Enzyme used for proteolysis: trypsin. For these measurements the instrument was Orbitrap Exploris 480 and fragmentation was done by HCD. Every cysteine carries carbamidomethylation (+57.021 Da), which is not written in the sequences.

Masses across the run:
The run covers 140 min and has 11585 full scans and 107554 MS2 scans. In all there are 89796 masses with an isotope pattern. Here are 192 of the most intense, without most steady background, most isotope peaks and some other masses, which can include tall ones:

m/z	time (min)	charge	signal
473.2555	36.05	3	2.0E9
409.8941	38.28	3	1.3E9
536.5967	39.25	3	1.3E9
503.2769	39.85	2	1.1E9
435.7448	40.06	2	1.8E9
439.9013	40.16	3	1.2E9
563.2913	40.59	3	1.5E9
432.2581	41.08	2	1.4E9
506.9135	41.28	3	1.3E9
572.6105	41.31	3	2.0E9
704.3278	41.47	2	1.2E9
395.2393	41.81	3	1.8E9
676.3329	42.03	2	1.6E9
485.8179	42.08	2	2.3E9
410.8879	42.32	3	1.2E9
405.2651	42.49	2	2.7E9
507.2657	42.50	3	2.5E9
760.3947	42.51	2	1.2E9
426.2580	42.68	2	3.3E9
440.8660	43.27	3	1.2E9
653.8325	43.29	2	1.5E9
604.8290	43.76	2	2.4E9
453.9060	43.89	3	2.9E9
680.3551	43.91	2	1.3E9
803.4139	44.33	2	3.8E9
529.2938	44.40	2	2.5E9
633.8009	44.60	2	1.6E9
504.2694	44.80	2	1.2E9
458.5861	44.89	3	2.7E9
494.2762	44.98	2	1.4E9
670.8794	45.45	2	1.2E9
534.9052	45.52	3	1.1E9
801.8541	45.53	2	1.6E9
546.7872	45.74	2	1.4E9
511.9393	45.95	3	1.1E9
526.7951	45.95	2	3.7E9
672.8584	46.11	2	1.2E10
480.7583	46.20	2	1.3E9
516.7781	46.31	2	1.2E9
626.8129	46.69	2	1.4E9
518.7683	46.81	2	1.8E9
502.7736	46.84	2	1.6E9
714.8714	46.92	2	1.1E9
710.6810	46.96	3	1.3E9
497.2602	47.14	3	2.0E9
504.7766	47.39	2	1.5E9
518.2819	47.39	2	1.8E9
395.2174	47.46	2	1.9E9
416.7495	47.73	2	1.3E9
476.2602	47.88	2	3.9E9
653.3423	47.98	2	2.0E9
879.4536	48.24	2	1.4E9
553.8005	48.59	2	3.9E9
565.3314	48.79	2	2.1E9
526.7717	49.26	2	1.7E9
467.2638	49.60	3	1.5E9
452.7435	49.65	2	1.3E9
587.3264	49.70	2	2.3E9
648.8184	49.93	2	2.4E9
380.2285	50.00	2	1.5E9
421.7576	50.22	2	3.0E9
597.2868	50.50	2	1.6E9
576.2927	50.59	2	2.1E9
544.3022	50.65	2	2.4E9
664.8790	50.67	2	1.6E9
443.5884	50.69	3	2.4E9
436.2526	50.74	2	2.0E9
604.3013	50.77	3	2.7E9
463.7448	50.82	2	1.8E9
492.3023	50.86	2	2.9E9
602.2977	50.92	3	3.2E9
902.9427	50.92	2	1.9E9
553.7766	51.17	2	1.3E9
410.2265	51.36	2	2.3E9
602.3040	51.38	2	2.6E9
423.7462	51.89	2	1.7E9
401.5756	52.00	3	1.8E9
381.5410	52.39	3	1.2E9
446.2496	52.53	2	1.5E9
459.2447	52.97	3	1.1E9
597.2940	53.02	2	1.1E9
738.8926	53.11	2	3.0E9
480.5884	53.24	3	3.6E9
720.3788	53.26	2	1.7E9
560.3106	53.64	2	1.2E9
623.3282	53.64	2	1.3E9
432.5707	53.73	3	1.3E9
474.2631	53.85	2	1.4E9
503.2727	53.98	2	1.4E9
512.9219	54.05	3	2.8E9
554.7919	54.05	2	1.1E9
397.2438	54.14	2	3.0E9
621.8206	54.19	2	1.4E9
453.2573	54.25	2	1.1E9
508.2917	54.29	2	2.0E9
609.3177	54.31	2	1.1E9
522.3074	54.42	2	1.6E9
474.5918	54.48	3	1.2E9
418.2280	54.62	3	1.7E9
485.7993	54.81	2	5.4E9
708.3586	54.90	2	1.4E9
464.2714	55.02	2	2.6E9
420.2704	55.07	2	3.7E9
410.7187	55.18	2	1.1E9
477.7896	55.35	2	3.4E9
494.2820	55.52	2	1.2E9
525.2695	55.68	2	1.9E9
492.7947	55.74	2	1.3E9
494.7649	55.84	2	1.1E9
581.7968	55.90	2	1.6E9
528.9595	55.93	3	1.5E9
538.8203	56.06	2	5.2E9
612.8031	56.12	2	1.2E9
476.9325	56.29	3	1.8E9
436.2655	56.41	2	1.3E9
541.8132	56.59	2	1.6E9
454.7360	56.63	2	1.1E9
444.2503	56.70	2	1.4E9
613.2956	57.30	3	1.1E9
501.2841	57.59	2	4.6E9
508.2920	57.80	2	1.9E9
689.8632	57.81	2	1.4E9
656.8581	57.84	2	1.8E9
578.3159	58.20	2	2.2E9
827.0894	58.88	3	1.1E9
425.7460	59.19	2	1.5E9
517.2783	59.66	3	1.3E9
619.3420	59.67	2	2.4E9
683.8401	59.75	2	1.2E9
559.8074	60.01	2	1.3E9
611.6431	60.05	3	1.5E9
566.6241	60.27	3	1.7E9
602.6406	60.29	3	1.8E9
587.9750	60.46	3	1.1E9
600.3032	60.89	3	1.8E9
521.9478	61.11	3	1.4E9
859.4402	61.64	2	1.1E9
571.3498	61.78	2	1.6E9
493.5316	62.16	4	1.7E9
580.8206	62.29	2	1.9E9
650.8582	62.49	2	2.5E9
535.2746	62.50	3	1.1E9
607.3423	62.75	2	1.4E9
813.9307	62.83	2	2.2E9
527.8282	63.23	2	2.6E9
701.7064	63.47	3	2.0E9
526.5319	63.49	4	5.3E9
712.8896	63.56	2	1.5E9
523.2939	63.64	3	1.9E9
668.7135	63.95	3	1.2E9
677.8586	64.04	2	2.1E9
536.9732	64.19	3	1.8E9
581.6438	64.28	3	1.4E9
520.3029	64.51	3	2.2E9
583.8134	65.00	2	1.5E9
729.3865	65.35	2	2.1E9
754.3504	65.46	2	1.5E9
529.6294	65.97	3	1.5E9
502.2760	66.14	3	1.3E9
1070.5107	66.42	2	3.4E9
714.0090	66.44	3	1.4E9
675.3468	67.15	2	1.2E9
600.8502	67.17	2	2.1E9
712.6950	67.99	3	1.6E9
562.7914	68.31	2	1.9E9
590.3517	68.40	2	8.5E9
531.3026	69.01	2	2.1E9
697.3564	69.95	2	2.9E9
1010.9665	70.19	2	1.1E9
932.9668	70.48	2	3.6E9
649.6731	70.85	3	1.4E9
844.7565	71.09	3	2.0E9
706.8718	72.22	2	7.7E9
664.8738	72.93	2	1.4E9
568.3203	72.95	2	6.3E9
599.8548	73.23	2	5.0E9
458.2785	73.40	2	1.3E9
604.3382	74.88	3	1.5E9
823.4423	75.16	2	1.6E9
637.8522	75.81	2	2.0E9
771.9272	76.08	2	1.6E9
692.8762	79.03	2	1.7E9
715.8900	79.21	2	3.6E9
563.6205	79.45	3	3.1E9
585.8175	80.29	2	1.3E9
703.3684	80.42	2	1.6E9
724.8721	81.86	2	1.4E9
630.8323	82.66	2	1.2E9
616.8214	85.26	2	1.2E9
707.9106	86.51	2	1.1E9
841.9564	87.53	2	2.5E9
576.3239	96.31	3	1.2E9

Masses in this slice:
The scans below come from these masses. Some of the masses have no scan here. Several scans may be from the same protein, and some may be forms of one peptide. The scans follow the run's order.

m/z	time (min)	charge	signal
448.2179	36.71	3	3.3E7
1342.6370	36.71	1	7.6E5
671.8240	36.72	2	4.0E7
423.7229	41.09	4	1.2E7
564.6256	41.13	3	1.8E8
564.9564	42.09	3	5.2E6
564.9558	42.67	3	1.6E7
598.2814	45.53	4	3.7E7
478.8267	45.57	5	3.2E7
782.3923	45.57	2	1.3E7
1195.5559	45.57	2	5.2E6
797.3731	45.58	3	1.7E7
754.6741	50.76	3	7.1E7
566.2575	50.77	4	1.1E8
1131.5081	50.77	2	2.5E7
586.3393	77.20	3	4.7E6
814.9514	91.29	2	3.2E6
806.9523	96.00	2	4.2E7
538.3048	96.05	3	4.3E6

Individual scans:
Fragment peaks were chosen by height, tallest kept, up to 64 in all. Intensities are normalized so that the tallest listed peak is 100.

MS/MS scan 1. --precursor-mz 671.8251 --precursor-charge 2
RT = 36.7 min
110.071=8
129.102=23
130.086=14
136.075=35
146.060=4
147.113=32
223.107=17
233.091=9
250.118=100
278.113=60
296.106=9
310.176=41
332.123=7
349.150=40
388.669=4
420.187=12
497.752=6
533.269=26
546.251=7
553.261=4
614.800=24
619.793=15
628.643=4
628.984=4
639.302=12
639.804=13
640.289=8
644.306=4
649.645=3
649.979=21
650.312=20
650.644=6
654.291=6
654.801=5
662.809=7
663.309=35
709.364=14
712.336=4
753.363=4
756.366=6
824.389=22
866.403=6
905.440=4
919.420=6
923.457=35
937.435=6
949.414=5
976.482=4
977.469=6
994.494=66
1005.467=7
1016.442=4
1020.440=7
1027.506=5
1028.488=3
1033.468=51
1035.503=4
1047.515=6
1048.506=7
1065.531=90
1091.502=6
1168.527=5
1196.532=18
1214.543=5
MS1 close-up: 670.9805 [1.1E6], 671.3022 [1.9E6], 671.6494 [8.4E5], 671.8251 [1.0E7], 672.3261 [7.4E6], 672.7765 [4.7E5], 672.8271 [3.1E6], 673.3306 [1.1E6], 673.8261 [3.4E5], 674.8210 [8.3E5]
Labelled peaks:
147.113 → y1
310.176 → y2
553.261 → y5
709.364 → y6
824.389 → y7
923.457 → y8
994.494 → y9
497.752 → y9^2
1065.531 → y10
533.269 → y10^2
614.800 → y11^2
278.113 → b2
349.150 → b3
420.187 → b4
1033.468 → b10
1196.532 → b11
129.102 → y1-18
130.086 → y1-17
905.440 → y8-18
976.482 → y9-18
977.469 → y9-17
1047.515 → y10-18
1048.506 → y10-17
332.123 → b3-17
1016.442 → b10-17
250.118 → a2
1005.467 → a10
663.309 → parent-17^2
136.075 → imm(Y)
Best match: NYAAVDRGGEYK [almost certain]
From: Pyruvate:ferredoxin (Flavodoxin) oxidoreductase (nifJ, A0AAQ0LLQ6, Bacteroides intestinalis)

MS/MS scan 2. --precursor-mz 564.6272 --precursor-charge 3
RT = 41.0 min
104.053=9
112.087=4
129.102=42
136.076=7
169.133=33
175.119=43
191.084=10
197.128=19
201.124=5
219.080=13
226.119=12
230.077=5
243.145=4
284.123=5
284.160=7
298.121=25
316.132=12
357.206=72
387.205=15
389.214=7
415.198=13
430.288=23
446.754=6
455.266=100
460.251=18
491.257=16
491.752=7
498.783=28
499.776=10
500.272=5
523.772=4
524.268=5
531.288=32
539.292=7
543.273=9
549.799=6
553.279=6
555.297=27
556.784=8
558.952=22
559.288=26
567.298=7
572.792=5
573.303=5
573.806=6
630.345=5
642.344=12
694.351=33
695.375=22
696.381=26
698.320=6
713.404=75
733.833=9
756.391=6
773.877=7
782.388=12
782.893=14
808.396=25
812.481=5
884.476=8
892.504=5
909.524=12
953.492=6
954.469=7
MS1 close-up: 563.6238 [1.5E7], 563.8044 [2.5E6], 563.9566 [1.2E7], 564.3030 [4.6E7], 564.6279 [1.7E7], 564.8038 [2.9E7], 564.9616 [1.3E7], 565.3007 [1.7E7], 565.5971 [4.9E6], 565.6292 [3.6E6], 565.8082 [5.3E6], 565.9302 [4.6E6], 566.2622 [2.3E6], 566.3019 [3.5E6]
Labelled peaks:
175.119 → y1
389.214 → y3
460.251 → y4
531.288 → y5
694.351 → y6
808.396 → y7
782.388 → y14^2
543.273 → b5
642.344 → b6
756.391 → b7
884.476 → b8
773.877 → y14-17^2
491.257 → b9-17^2
558.952 → parent-17^3
112.087 → imm(R-17)
136.076 → imm(Y)
559.288 → parent-17^3 13C
782.893 → y14^2 13C
Best match: KGEDIVNKNYAAVDR [almost certain]
From: Pyruvate:ferredoxin (Flavodoxin) oxidoreductase (nifJ, A0AAQ0LLQ6, Bacteroides intestinalis)
Another precursor seems to contribute: MSPVPADVRR [z=2] - b2 219.080, b3 316.132, b4 415.198, y3 430.288, b7 698.320, y6 713.404, y8 909.524, b9 953.492

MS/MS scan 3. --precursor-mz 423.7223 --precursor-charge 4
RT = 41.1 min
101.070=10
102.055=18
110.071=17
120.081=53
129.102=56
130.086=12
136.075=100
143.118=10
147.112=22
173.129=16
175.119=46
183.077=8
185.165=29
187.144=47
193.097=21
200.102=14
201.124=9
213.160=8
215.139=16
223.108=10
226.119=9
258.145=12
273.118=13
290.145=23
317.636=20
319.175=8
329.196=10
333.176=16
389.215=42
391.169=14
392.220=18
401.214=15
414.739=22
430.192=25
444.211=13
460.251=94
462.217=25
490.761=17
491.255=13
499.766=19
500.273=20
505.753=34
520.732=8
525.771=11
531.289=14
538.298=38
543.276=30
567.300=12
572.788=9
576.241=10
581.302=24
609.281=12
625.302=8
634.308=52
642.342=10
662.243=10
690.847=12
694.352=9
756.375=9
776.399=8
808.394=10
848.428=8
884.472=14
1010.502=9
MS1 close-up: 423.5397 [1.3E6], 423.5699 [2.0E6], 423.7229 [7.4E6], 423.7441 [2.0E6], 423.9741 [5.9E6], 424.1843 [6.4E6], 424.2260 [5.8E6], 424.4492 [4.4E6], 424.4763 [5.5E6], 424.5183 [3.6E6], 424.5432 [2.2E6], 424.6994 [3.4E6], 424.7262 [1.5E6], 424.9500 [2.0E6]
Same neutral mass as scan 2, in a different charge state and at about the same time. The peaks in common include scan 2's b6, b8, y1, y3, y4, y5, y6 and y7.
Labelled peaks:
175.119 → y1
290.145 → y2
389.215 → y3
460.251 → y4
531.289 → y5
694.352 → y6
808.394 → y7
525.771 → y9^2
430.192 → b4
543.276 → b5
642.342 → b6
884.472 → b8
499.766 → b9^2
581.302 → b10^2
273.118 → y2-17
490.761 → b9-18^2
491.255 → b9-17^2
572.788 → b10-17^2
185.165 → IV-28 internal
213.160 → IV internal
102.055 → imm(E)
136.075 → imm(Y)
Best match: KGEDIVNKNYAAVDR [almost certain]
From: Pyruvate:ferredoxin (Flavodoxin) oxidoreductase (nifJ, A0AAQ0LLQ6, Bacteroides intestinalis)

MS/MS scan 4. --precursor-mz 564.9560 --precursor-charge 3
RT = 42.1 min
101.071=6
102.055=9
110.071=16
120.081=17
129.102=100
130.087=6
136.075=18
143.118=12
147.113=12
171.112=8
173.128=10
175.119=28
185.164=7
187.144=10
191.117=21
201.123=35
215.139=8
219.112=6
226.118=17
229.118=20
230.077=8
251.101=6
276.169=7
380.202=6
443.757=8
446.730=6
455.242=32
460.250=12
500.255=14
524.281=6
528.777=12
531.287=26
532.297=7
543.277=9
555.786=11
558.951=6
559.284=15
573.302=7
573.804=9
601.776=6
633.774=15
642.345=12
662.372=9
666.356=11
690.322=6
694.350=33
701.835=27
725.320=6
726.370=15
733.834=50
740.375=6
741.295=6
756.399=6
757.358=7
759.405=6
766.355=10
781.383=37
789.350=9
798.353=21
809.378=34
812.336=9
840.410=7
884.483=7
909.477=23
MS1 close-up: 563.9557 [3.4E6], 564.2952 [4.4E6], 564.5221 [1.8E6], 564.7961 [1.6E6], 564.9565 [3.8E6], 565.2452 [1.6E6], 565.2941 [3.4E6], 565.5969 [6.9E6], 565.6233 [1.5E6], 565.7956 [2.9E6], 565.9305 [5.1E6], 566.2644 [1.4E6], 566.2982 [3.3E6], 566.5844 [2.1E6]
Against scan 3, the neutral mass is about 0.99 Da heavier. Shared peaks include that scan's b5, b6, b8, y1, y4, y5 and y6. Shifted by that mass, divided by the ion's charge: that scan's b9^2 to 500.255, y7 to 809.378.
Labelled peaks:
175.119 → y1
460.250 → y4
531.287 → y5
694.350 → y6
809.378 → y7
543.277 → b5
642.345 → b6
884.483 → b8
500.255 → b9^2
558.951 → parent-18^3
559.284 → parent-17^3
102.055 → imm(E)
136.075 → imm(Y)
Best match: KGEDIVNKN(deam)YAAVDR [almost certain]
From: Pyruvate:ferredoxin (Flavodoxin) oxidoreductase (nifJ, A0AAQ0LLQ6, Bacteroides intestinalis)

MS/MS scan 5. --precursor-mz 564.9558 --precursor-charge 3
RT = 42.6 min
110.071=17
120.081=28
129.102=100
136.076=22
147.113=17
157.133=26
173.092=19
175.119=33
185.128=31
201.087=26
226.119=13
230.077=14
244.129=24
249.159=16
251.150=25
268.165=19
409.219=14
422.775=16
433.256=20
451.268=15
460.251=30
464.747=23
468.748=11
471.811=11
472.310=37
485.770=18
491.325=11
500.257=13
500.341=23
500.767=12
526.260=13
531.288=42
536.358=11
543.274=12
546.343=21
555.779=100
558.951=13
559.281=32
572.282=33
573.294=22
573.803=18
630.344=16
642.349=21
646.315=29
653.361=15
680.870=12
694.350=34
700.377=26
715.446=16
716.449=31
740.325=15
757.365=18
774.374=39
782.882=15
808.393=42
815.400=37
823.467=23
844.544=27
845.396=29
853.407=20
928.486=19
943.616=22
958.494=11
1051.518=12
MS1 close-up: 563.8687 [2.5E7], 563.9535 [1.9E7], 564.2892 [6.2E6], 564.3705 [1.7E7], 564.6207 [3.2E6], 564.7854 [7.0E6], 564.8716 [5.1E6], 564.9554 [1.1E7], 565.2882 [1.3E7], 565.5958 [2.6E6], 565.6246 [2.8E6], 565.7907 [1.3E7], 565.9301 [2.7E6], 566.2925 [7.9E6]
Same precursor as scan 4 and at about the same time. A modification may sit on another residue here, which would move the fragments between the two sites. The peaks in common include scan 4's b5, b6, b9^2, y1, y4, y5 and y6.
Labelled peaks:
175.119 → y1
460.251 → y4
531.288 → y5
694.350 → y6
808.393 → y7
468.748 → y8^2
1051.518 → y9
526.260 → y9^2
782.882 → y14^2
543.274 → b5
642.349 → b6
757.365 → b7
500.257 → b9^2
774.374 → y14-17^2
558.951 → parent-18^3
559.281 → parent-17^3
136.076 → imm(Y)
Best match: KGEDIVN(deam)KNYAAVDR [almost certain]
From: Pyruvate:ferredoxin (Flavodoxin) oxidoreductase (nifJ, A0AAQ0LLQ6, Bacteroides intestinalis)

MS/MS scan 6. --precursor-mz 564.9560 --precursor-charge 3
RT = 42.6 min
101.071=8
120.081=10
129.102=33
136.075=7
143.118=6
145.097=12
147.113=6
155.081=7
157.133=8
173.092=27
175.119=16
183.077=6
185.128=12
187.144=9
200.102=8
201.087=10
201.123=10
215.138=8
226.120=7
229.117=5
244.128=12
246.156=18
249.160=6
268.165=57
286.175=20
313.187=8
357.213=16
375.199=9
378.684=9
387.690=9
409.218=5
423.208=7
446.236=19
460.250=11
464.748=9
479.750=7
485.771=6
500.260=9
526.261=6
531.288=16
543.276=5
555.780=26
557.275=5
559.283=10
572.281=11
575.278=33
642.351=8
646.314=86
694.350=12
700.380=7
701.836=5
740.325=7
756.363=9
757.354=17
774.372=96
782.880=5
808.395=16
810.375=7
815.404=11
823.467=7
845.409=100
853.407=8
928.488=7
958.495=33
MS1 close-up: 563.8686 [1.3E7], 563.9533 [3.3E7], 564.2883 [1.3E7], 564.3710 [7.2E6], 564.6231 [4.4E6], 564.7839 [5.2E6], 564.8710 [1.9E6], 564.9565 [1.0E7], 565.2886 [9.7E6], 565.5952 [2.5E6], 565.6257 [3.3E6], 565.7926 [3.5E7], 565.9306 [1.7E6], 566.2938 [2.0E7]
Same precursor as scan 4 and at about the same time. A modification may sit on another residue here, which would move the fragments between the two sites. Recurring here: scan 4's b5, b6, b9^2, y1, y4, y5 and y6.
Labelled peaks:
175.119 → y1
460.250 → y4
531.288 → y5
694.350 → y6
808.395 → y7
526.261 → y9^2
782.880 → y14^2
543.276 → b5
642.351 → b6
500.260 → b9^2
774.372 → y14-17^2
559.283 → parent-17^3
136.075 → imm(Y)
Best match: KGEDIVN(deam)KNYAAVDR [highly likely]
From: Pyruvate:ferredoxin (Flavodoxin) oxidoreductase (nifJ, A0AAQ0LLQ6, Bacteroides intestinalis)

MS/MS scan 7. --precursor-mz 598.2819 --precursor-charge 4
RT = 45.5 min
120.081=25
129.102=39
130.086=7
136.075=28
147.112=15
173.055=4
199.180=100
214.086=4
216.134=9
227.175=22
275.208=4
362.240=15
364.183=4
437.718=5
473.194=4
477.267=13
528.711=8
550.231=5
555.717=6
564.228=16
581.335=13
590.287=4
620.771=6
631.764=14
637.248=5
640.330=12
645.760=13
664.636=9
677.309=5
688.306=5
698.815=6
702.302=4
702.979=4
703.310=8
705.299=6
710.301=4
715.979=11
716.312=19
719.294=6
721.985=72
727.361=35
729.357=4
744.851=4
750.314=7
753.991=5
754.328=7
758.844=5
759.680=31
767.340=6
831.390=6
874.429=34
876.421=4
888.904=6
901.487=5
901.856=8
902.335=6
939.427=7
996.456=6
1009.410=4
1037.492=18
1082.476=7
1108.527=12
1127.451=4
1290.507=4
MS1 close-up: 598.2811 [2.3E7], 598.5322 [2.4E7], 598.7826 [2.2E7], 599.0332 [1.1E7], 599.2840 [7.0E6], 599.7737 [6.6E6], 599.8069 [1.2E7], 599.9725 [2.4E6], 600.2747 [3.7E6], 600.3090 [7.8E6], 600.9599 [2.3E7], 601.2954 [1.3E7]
Labelled peaks:
147.112 → y1
275.208 → y2
362.240 → y3
477.267 → y4
640.330 → y5
727.361 → y6
364.183 → y6^2
874.429 → y7
437.718 → y7^2
1037.492 → y8
1108.527 → y9
698.815 → y11^2
767.340 → y12^2
831.390 → y13^2
888.904 → y14^2
939.427 → y15^2
996.456 → y16^2
664.636 → y16^3
702.979 → y17^3
1082.476 → y18^2
721.985 → y18^3
759.680 → y19^3
227.175 → b2
677.309 → b12^2
758.844 → b13^2
129.102 → y1-18
130.086 → y1-17
199.180 → a2
173.055 → GD internal
216.134 → SK internal
120.081 → imm(F)
136.075 → imm(Y)
703.310 → y17^3 13C
Best match: IIGDNTDKHCQAYFSYDSKK [almost certain]
From: Pyruvate:ferredoxin (Flavodoxin) oxidoreductase (nifJ, A0AAQ0LLQ6, Bacteroides intestinalis)

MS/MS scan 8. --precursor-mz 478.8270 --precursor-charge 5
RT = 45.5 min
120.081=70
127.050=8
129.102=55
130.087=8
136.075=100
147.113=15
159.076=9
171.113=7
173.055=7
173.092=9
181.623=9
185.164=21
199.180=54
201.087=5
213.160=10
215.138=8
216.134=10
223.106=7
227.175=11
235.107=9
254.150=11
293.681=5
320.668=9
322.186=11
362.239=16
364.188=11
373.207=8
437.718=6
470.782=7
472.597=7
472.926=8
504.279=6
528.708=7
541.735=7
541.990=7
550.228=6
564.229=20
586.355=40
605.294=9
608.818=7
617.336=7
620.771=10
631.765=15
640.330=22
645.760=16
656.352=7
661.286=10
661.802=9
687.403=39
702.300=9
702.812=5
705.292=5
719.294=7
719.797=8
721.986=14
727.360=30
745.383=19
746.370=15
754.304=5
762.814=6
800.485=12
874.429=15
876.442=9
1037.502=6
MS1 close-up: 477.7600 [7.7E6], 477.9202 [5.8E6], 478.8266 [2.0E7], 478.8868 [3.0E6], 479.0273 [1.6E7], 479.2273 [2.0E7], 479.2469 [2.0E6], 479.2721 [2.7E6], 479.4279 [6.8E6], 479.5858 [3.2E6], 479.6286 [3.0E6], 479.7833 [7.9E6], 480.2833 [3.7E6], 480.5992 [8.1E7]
The same neutral mass as scan 7, in a different charge state and at about the same time. Recurring here: that scan's y1, y3, y5, y6, y6^2, y7, y7^2 and y18^3.
Labelled peaks:
147.113 → y1
362.239 → y3
181.623 → y3^2
640.330 → y5
320.668 → y5^2
727.360 → y6
364.188 → y6^2
874.429 → y7
437.718 → y7^2
721.986 → y18^3
227.175 → b2
129.102 → y1-18
130.087 → y1-17
199.180 → a2
171.113 → IG internal
173.055 → GD internal
216.134 → SK internal
235.107 → AY internal
120.081 → imm(F)
136.075 → imm(Y)
Best match: IIGDNTDKHCQAYFSYDSKK [highly likely]
From: Pyruvate:ferredoxin (Flavodoxin) oxidoreductase (nifJ, A0AAQ0LLQ6, Bacteroides intestinalis)
Another precursor seems to contribute: ASITPATGIK [z=2] - b2 159.076, b4 373.207, y6 586.355, y7 687.403, y8 800.485

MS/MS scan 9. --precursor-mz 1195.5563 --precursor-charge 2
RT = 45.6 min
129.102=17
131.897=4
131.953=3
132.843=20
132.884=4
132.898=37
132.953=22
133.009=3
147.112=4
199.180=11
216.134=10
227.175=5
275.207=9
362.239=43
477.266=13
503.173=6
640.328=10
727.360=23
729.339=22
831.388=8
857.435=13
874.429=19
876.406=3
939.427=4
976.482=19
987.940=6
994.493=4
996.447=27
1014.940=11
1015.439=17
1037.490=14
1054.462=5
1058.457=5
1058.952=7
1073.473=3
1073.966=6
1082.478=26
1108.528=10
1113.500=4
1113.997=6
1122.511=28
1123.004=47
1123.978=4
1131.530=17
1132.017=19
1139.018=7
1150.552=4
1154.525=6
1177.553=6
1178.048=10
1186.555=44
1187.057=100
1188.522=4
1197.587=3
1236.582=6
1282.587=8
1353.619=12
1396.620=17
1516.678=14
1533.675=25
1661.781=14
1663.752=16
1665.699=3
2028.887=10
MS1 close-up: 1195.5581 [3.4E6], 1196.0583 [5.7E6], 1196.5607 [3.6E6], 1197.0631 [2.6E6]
The same neutral mass as scan 7, in a different charge state and at about the same time. The peaks in common include scan 7's y6, y7, y8, y9, y13^2, y15^2, y16^2 and y18^2.
Labelled peaks:
147.112 → y1
275.207 → y2
362.239 → y3
477.266 → y4
640.328 → y5
727.360 → y6
874.429 → y7
1037.490 → y8
1108.528 → y9
1236.582 → y10
1396.620 → y11
1533.675 → y12
1661.781 → y13
831.388 → y13^2
939.427 → y15^2
996.447 → y16^2
1082.478 → y18^2
1139.018 → y19^2
227.175 → b2
729.339 → b7
857.435 → b8
994.493 → b9
1154.525 → b10
1282.587 → b11
1353.619 → b12
1516.678 → b13
1663.752 → b14
2028.887 → b17
1014.940 → b17^2
1058.457 → b18^2
1122.511 → b19^2
129.102 → y1-18
987.940 → y16-17^2
1073.473 → y18-18^2
1073.966 → y18-17^2
976.482 → b9-18
1113.500 → b19-18^2
1113.997 → b19-17^2
199.180 → a2
1186.555 → parent-18^2
216.134 → SK internal
1015.439 → b17^2 13C
1058.952 → b18^2 13C
1123.004 → b19^2 13C
1187.057 → parent-18^2 13C
Best match: IIGDNTDKHCQAYFSYDSKK [almost certain]
From: Pyruvate:ferredoxin (Flavodoxin) oxidoreductase (nifJ, A0AAQ0LLQ6, Bacteroides intestinalis)

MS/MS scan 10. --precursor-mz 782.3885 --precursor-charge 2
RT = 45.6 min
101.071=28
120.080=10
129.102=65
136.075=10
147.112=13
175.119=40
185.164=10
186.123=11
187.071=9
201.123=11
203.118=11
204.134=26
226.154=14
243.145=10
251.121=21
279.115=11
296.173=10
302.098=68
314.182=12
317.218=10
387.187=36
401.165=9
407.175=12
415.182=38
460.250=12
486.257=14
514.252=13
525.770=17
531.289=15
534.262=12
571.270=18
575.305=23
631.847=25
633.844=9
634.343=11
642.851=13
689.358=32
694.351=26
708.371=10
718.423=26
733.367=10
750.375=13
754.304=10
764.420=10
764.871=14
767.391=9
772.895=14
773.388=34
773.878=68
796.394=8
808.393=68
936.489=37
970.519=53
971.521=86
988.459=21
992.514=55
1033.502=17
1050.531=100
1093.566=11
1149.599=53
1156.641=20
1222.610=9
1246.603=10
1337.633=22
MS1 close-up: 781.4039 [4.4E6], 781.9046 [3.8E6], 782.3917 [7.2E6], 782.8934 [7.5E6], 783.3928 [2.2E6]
Against scan 2, this peptide measures about 128.10 Da lighter. The peaks in common include that scan's y1, y4, y5, y6 and y7. Shifted by that mass: that scan's b5 to 415.182 (b4 here), b6 to 514.252 (b5 here).
Labelled peaks:
175.119 → y1
460.250 → y4
531.289 → y5
694.351 → y6
808.393 → y7
936.489 → y8
1050.531 → y9
525.770 → y9^2
1149.599 → y10
575.305 → y10^2
631.847 → y11^2
689.358 → y12^2
187.071 → b2
302.098 → b3
415.182 → b4
514.252 → b5
1033.502 → b9
387.187 → a4
486.257 → a5
773.388 → parent-18^2
773.878 → parent-17^2
243.145 → NK internal
136.075 → imm(Y)
Best match: GEDIVNKNYAAVDR [almost certain]
From: Pyruvate:ferredoxin (Flavodoxin) oxidoreductase (nifJ, A0AAQ0LLQ6, Bacteroides intestinalis)

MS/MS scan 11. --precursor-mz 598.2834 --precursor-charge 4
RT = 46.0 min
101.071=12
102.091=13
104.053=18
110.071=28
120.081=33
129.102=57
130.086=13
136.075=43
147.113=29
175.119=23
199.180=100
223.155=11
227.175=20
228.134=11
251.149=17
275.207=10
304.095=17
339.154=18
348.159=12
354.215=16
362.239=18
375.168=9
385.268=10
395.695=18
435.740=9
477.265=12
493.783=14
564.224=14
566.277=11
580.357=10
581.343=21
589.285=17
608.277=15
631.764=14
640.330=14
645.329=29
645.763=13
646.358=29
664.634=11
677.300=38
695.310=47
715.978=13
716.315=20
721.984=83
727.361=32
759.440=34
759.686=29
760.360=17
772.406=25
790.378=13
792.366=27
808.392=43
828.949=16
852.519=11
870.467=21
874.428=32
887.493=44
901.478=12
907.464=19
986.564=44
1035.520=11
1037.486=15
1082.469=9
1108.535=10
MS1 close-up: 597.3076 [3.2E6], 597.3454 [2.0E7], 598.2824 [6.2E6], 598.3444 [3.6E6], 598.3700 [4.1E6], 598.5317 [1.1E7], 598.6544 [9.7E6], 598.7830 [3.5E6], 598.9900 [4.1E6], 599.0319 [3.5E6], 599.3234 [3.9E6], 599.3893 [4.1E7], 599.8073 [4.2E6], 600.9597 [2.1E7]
The same neutral mass as scan 8, in a different charge state and at about the same time. Recurring here: scan 8's b2, y1, y3, y5, y6, y7 and y18^3.
Labelled peaks:
147.113 → y1
275.207 → y2
362.239 → y3
477.265 → y4
640.330 → y5
727.361 → y6
874.428 → y7
1037.486 → y8
1108.535 → y9
664.634 → y16^3
1082.469 → y18^2
721.984 → y18^3
227.175 → b2
129.102 → y1-18
130.086 → y1-17
199.180 → a2
101.071 → imm(Q)
110.071 → imm(H)
120.081 → imm(F)
136.075 → imm(Y)
Best match: IIGDNTDKHCQAYFSYDSKK [almost certain]
From: Pyruvate:ferredoxin (Flavodoxin) oxidoreductase (nifJ, A0AAQ0LLQ6, Bacteroides intestinalis)
Another precursor seems to contribute: HLGDGQSIVQIENQKK [z=3] - b2 251.149, b6 608.277, b7 695.310, y6 759.440, b8 808.392, y7 887.493, b9 907.464, y8 986.564, b10 1035.520

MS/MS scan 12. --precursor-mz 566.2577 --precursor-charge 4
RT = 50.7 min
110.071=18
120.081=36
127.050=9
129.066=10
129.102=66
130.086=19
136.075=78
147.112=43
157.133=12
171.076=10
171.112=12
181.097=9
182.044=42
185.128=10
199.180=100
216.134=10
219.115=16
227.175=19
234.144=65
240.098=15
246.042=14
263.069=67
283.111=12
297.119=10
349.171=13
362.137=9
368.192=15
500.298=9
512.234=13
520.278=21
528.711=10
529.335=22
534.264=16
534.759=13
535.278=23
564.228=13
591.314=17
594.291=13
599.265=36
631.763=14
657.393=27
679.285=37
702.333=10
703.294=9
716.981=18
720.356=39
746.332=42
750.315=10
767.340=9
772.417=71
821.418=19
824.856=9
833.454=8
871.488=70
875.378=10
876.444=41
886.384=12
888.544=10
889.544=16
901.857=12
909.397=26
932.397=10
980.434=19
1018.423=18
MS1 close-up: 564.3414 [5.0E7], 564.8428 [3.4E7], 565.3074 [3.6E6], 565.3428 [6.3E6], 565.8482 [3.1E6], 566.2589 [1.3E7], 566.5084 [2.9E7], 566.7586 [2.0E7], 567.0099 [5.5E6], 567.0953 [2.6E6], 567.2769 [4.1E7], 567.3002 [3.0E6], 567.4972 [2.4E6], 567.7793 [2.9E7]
Relative to scan 9, the neutral mass is about 128.10 Da lighter. Recurring here: that scan's b2 and y1. Shifted by that mass: scan 9's y3 to 234.144 (y2 here), y4 to 349.171 (y3 here), y5 to 512.234 (y4 here), y6 to 599.265 (y5 here), y7 to 746.332 (y6 here).
Labelled peaks:
147.112 → y1
234.144 → y2
349.171 → y3
512.234 → y4
599.265 → y5
746.332 → y6
909.397 → y7
980.434 → y8
703.294 → y11^2
767.340 → y12^2
824.856 → y13^2
875.378 → y14^2
932.397 → y15^2
1018.423 → y17^2
679.285 → y17^3
716.981 → y18^3
227.175 → b2
129.102 → y1-18
130.086 → y1-17
216.134 → y2-18
199.180 → a2
171.112 → IG internal
110.071 → imm(H)
120.081 → imm(F)
136.075 → imm(Y)
Best match: IIGDNTDKHCQAYFSYDSK [almost certain]
From: Pyruvate:ferredoxin (Flavodoxin) oxidoreductase (nifJ, A0AAQ0LLQ6, Bacteroides intestinalis)

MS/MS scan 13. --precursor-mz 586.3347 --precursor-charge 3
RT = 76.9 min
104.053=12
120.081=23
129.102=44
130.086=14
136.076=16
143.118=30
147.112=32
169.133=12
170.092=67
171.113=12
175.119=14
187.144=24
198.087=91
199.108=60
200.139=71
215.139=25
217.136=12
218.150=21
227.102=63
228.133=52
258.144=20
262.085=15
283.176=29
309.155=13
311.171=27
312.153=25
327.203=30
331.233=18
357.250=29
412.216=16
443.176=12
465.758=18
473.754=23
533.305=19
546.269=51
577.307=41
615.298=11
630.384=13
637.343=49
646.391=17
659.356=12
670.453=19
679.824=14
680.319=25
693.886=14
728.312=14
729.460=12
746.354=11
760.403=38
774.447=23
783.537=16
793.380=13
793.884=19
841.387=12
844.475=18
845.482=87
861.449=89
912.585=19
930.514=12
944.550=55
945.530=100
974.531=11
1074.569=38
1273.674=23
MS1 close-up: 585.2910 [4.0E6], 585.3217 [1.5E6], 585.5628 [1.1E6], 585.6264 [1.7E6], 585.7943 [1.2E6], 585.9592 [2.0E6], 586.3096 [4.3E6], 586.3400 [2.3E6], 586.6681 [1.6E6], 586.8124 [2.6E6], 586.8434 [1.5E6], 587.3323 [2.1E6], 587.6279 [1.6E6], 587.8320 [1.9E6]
Labelled peaks:
147.112 → y1
1273.674 → y11
637.343 → y11^2
693.886 → y12^2
215.139 → b2
129.102 → y1-18
130.086 → y1-17
760.403 → y6-18
187.144 → a2
104.053 → imm(M)
Best match: ITGVIPVDLAVEQM(ox)KK [highly likely]
From: Pyruvate:ferredoxin (Flavodoxin) oxidoreductase (nifJ, A0AAQ0LLQ6, Bacteroides intestinalis)
Another precursor seems to contribute: NLVAQLTASVR [z=2] - y1 175.119, b2 228.133, b3 327.203, y5 533.305, y6 646.391, y7 774.447, y8 845.482, y9 944.550

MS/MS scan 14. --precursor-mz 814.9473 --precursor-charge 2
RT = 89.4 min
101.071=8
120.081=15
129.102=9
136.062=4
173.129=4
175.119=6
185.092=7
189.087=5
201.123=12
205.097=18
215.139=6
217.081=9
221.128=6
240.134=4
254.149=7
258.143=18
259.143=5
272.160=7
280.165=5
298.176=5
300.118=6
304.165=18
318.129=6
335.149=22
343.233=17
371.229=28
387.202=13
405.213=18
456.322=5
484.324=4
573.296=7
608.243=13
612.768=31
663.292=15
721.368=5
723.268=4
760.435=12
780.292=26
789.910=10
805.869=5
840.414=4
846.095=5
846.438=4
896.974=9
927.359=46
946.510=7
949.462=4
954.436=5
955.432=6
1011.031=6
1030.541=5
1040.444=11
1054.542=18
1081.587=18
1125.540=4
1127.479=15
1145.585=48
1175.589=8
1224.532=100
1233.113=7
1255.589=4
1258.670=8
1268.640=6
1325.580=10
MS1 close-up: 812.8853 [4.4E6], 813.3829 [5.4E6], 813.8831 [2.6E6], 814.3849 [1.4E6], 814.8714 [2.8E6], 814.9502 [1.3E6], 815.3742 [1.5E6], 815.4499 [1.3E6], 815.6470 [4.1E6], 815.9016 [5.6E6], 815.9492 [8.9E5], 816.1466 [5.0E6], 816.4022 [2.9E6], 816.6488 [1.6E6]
Compared with scan 13, this peptide measures about 128.10 Da lighter. Shared peaks include that scan's b2. Shifted by that mass, divided by the ion's charge: scan 13's y11 to 1145.585 (y10 here), y11^2 to 573.296 (y10^2 here).
Labelled peaks:
949.462 → y8
1145.585 → y10
573.296 → y10^2
1258.670 → y11
215.139 → b2
272.160 → b3
371.229 → b4
129.102 → y1-18
1081.587 → y10-64
254.149 → b3-18
343.233 → a4
101.071 → imm(Q)
Best match: ITGVIPVDLAVEQM(ox)K [highly likely]
From: Pyruvate:ferredoxin (Flavodoxin) oxidoreductase (nifJ, A0AAQ0LLQ6, Bacteroides intestinalis)
Another precursor seems to contribute: FGVTPSIFGDASDCR [z=2] - y1 175.119, b2 205.097, b3 304.165, y2 335.149, b4 405.213, y5 608.243, y6 723.268, y7 780.292, y8 927.359, y9 1040.444, y10 1127.479, y11 1224.532, y12 1325.580

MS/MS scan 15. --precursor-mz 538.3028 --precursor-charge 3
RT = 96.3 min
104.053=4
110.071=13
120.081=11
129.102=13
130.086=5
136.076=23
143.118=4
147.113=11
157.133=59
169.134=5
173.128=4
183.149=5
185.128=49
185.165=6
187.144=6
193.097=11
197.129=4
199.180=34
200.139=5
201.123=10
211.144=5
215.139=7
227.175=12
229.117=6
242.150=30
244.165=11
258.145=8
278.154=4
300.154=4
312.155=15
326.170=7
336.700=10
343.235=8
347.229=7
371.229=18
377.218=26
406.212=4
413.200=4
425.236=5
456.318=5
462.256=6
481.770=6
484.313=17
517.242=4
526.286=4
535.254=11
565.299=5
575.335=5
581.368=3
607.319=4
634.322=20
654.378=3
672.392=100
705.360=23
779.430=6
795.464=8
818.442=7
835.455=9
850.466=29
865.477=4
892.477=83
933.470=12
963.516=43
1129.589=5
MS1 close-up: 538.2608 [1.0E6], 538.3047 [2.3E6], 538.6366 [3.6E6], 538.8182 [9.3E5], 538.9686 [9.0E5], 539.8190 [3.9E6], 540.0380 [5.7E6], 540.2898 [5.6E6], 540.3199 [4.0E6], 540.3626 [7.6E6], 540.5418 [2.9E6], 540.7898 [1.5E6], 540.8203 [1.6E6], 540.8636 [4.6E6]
Against scan 14, the neutral mass is about 15.99 Da lighter. Recurring here: scan 14's b2 and b4. Shifted by that mass, divided by the ion's charge: scan 14's y8 to 933.470, y10 to 1129.589, y10^2 to 565.299.
Labelled peaks:
147.113 → y1
278.154 → y2
406.212 → y3
535.254 → y4
634.322 → y5
705.360 → y6
818.442 → y7
933.470 → y8
1129.589 → y10
565.299 → y10^2
215.139 → b2
371.229 → b4
484.313 → b5
581.368 → b6
795.464 → b8
129.102 → y1-18
130.086 → y1-17
517.242 → y4-18
197.129 → b2-18
187.144 → a2
244.165 → a3
343.235 → a4
456.318 → a5
258.145 → TGV internal
300.154 → DLA internal
312.155 → PVD internal
425.236 → IPVD internal
104.053 → imm(M)
Best match: ITGVIPVDLAVEQMK [almost certain]
From: Pyruvate:ferredoxin (Flavodoxin) oxidoreductase (nifJ, A0AAQ0LLQ6, Bacteroides intestinalis)

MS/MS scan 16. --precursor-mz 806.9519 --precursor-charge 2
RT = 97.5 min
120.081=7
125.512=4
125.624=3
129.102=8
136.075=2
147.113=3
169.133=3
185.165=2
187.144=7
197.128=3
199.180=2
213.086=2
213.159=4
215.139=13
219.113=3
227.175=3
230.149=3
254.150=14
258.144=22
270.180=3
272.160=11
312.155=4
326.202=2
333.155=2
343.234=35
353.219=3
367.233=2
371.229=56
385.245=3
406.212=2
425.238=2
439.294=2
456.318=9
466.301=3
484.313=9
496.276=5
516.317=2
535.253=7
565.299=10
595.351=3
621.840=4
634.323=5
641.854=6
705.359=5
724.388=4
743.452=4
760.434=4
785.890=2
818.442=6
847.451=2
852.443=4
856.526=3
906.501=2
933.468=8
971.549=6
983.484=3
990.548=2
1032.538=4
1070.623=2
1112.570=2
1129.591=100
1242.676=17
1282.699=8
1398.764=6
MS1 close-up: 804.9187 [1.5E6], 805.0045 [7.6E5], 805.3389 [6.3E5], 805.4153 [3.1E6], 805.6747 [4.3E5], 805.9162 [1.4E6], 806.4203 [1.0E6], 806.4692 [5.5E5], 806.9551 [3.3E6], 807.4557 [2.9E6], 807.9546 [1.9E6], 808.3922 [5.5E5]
The same neutral mass as scan 15, at another charge. Recurring here: that scan's y3, y4, y5, y6, y7, y8, y10 and y10^2.
Labelled peaks:
147.113 → y1
406.212 → y3
535.253 → y4
634.323 → y5
705.359 → y6
818.442 → y7
933.468 → y8
1032.538 → y9
1129.591 → y10
565.299 → y10^2
1242.676 → y11
621.840 → y11^2
1398.764 → y13
215.139 → b2
272.160 → b3
371.229 → b4
484.313 → b5
129.102 → y1-18
1112.570 → y10-17
197.128 → b2-18
254.150 → b3-18
353.219 → b4-18
466.301 → b5-18
187.144 → a2
343.234 → a4
456.318 → a5
185.165 → VI-28 internal
213.159 → VI internal
258.144 → TGV internal
270.180 → GVI internal
312.155 → PVD internal
367.233 → GVIP internal
425.238 → IPVD internal
496.276 → PVDLA internal
Best match: ITGVIPVDLAVEQMK [almost certain]
From: Pyruvate:ferredoxin (Flavodoxin) oxidoreductase (nifJ, A0AAQ0LLQ6, Bacteroides intestinalis)

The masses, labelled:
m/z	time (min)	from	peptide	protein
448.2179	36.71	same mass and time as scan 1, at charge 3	NYAAVDRGGEYK	nifJ
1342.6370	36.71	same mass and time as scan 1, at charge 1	NYAAVDRGGEYK	nifJ
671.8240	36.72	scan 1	NYAAVDRGGEYK	nifJ
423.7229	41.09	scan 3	KGEDIVNKNYAAVDR	nifJ
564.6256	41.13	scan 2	KGEDIVNKNYAAVDR	nifJ
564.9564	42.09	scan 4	KGEDIVNKN(deam)YAAVDR	nifJ
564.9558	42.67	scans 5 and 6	KGEDIVN(deam)KNYAAVDR	nifJ
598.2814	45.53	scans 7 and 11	IIGDNTDKHCQAYFSYDSKK	nifJ
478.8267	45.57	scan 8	IIGDNTDKHCQAYFSYDSKK	nifJ
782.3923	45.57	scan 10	GEDIVNKNYAAVDR	nifJ
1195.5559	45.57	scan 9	IIGDNTDKHCQAYFSYDSKK	nifJ
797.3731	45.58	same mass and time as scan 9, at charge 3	IIGDNTDKHCQAYFSYDSKK	nifJ
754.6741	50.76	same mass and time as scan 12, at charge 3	IIGDNTDKHCQAYFSYDSK	nifJ
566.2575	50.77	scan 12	IIGDNTDKHCQAYFSYDSK	nifJ
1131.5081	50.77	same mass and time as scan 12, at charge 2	IIGDNTDKHCQAYFSYDSK	nifJ
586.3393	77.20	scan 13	ITGVIPVDLAVEQM(ox)KK	nifJ
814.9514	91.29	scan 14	ITGVIPVDLAVEQM(ox)K	nifJ
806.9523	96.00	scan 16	ITGVIPVDLAVEQMK	nifJ
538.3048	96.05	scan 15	ITGVIPVDLAVEQMK	nifJ

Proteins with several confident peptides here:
- Scans 1, 2, 3, 4, 5, 6, 7, 8, 9, 10, 11, 12, 13, 14, 15 and 16: 7 peptides of Pyruvate:ferredoxin (Flavodoxin) oxidoreductase (nifJ, A0AAQ0LLQ6, Bacteroides intestinalis). These scans cover residues 441-460, 570-585 and 594-613 of its 1185 residues.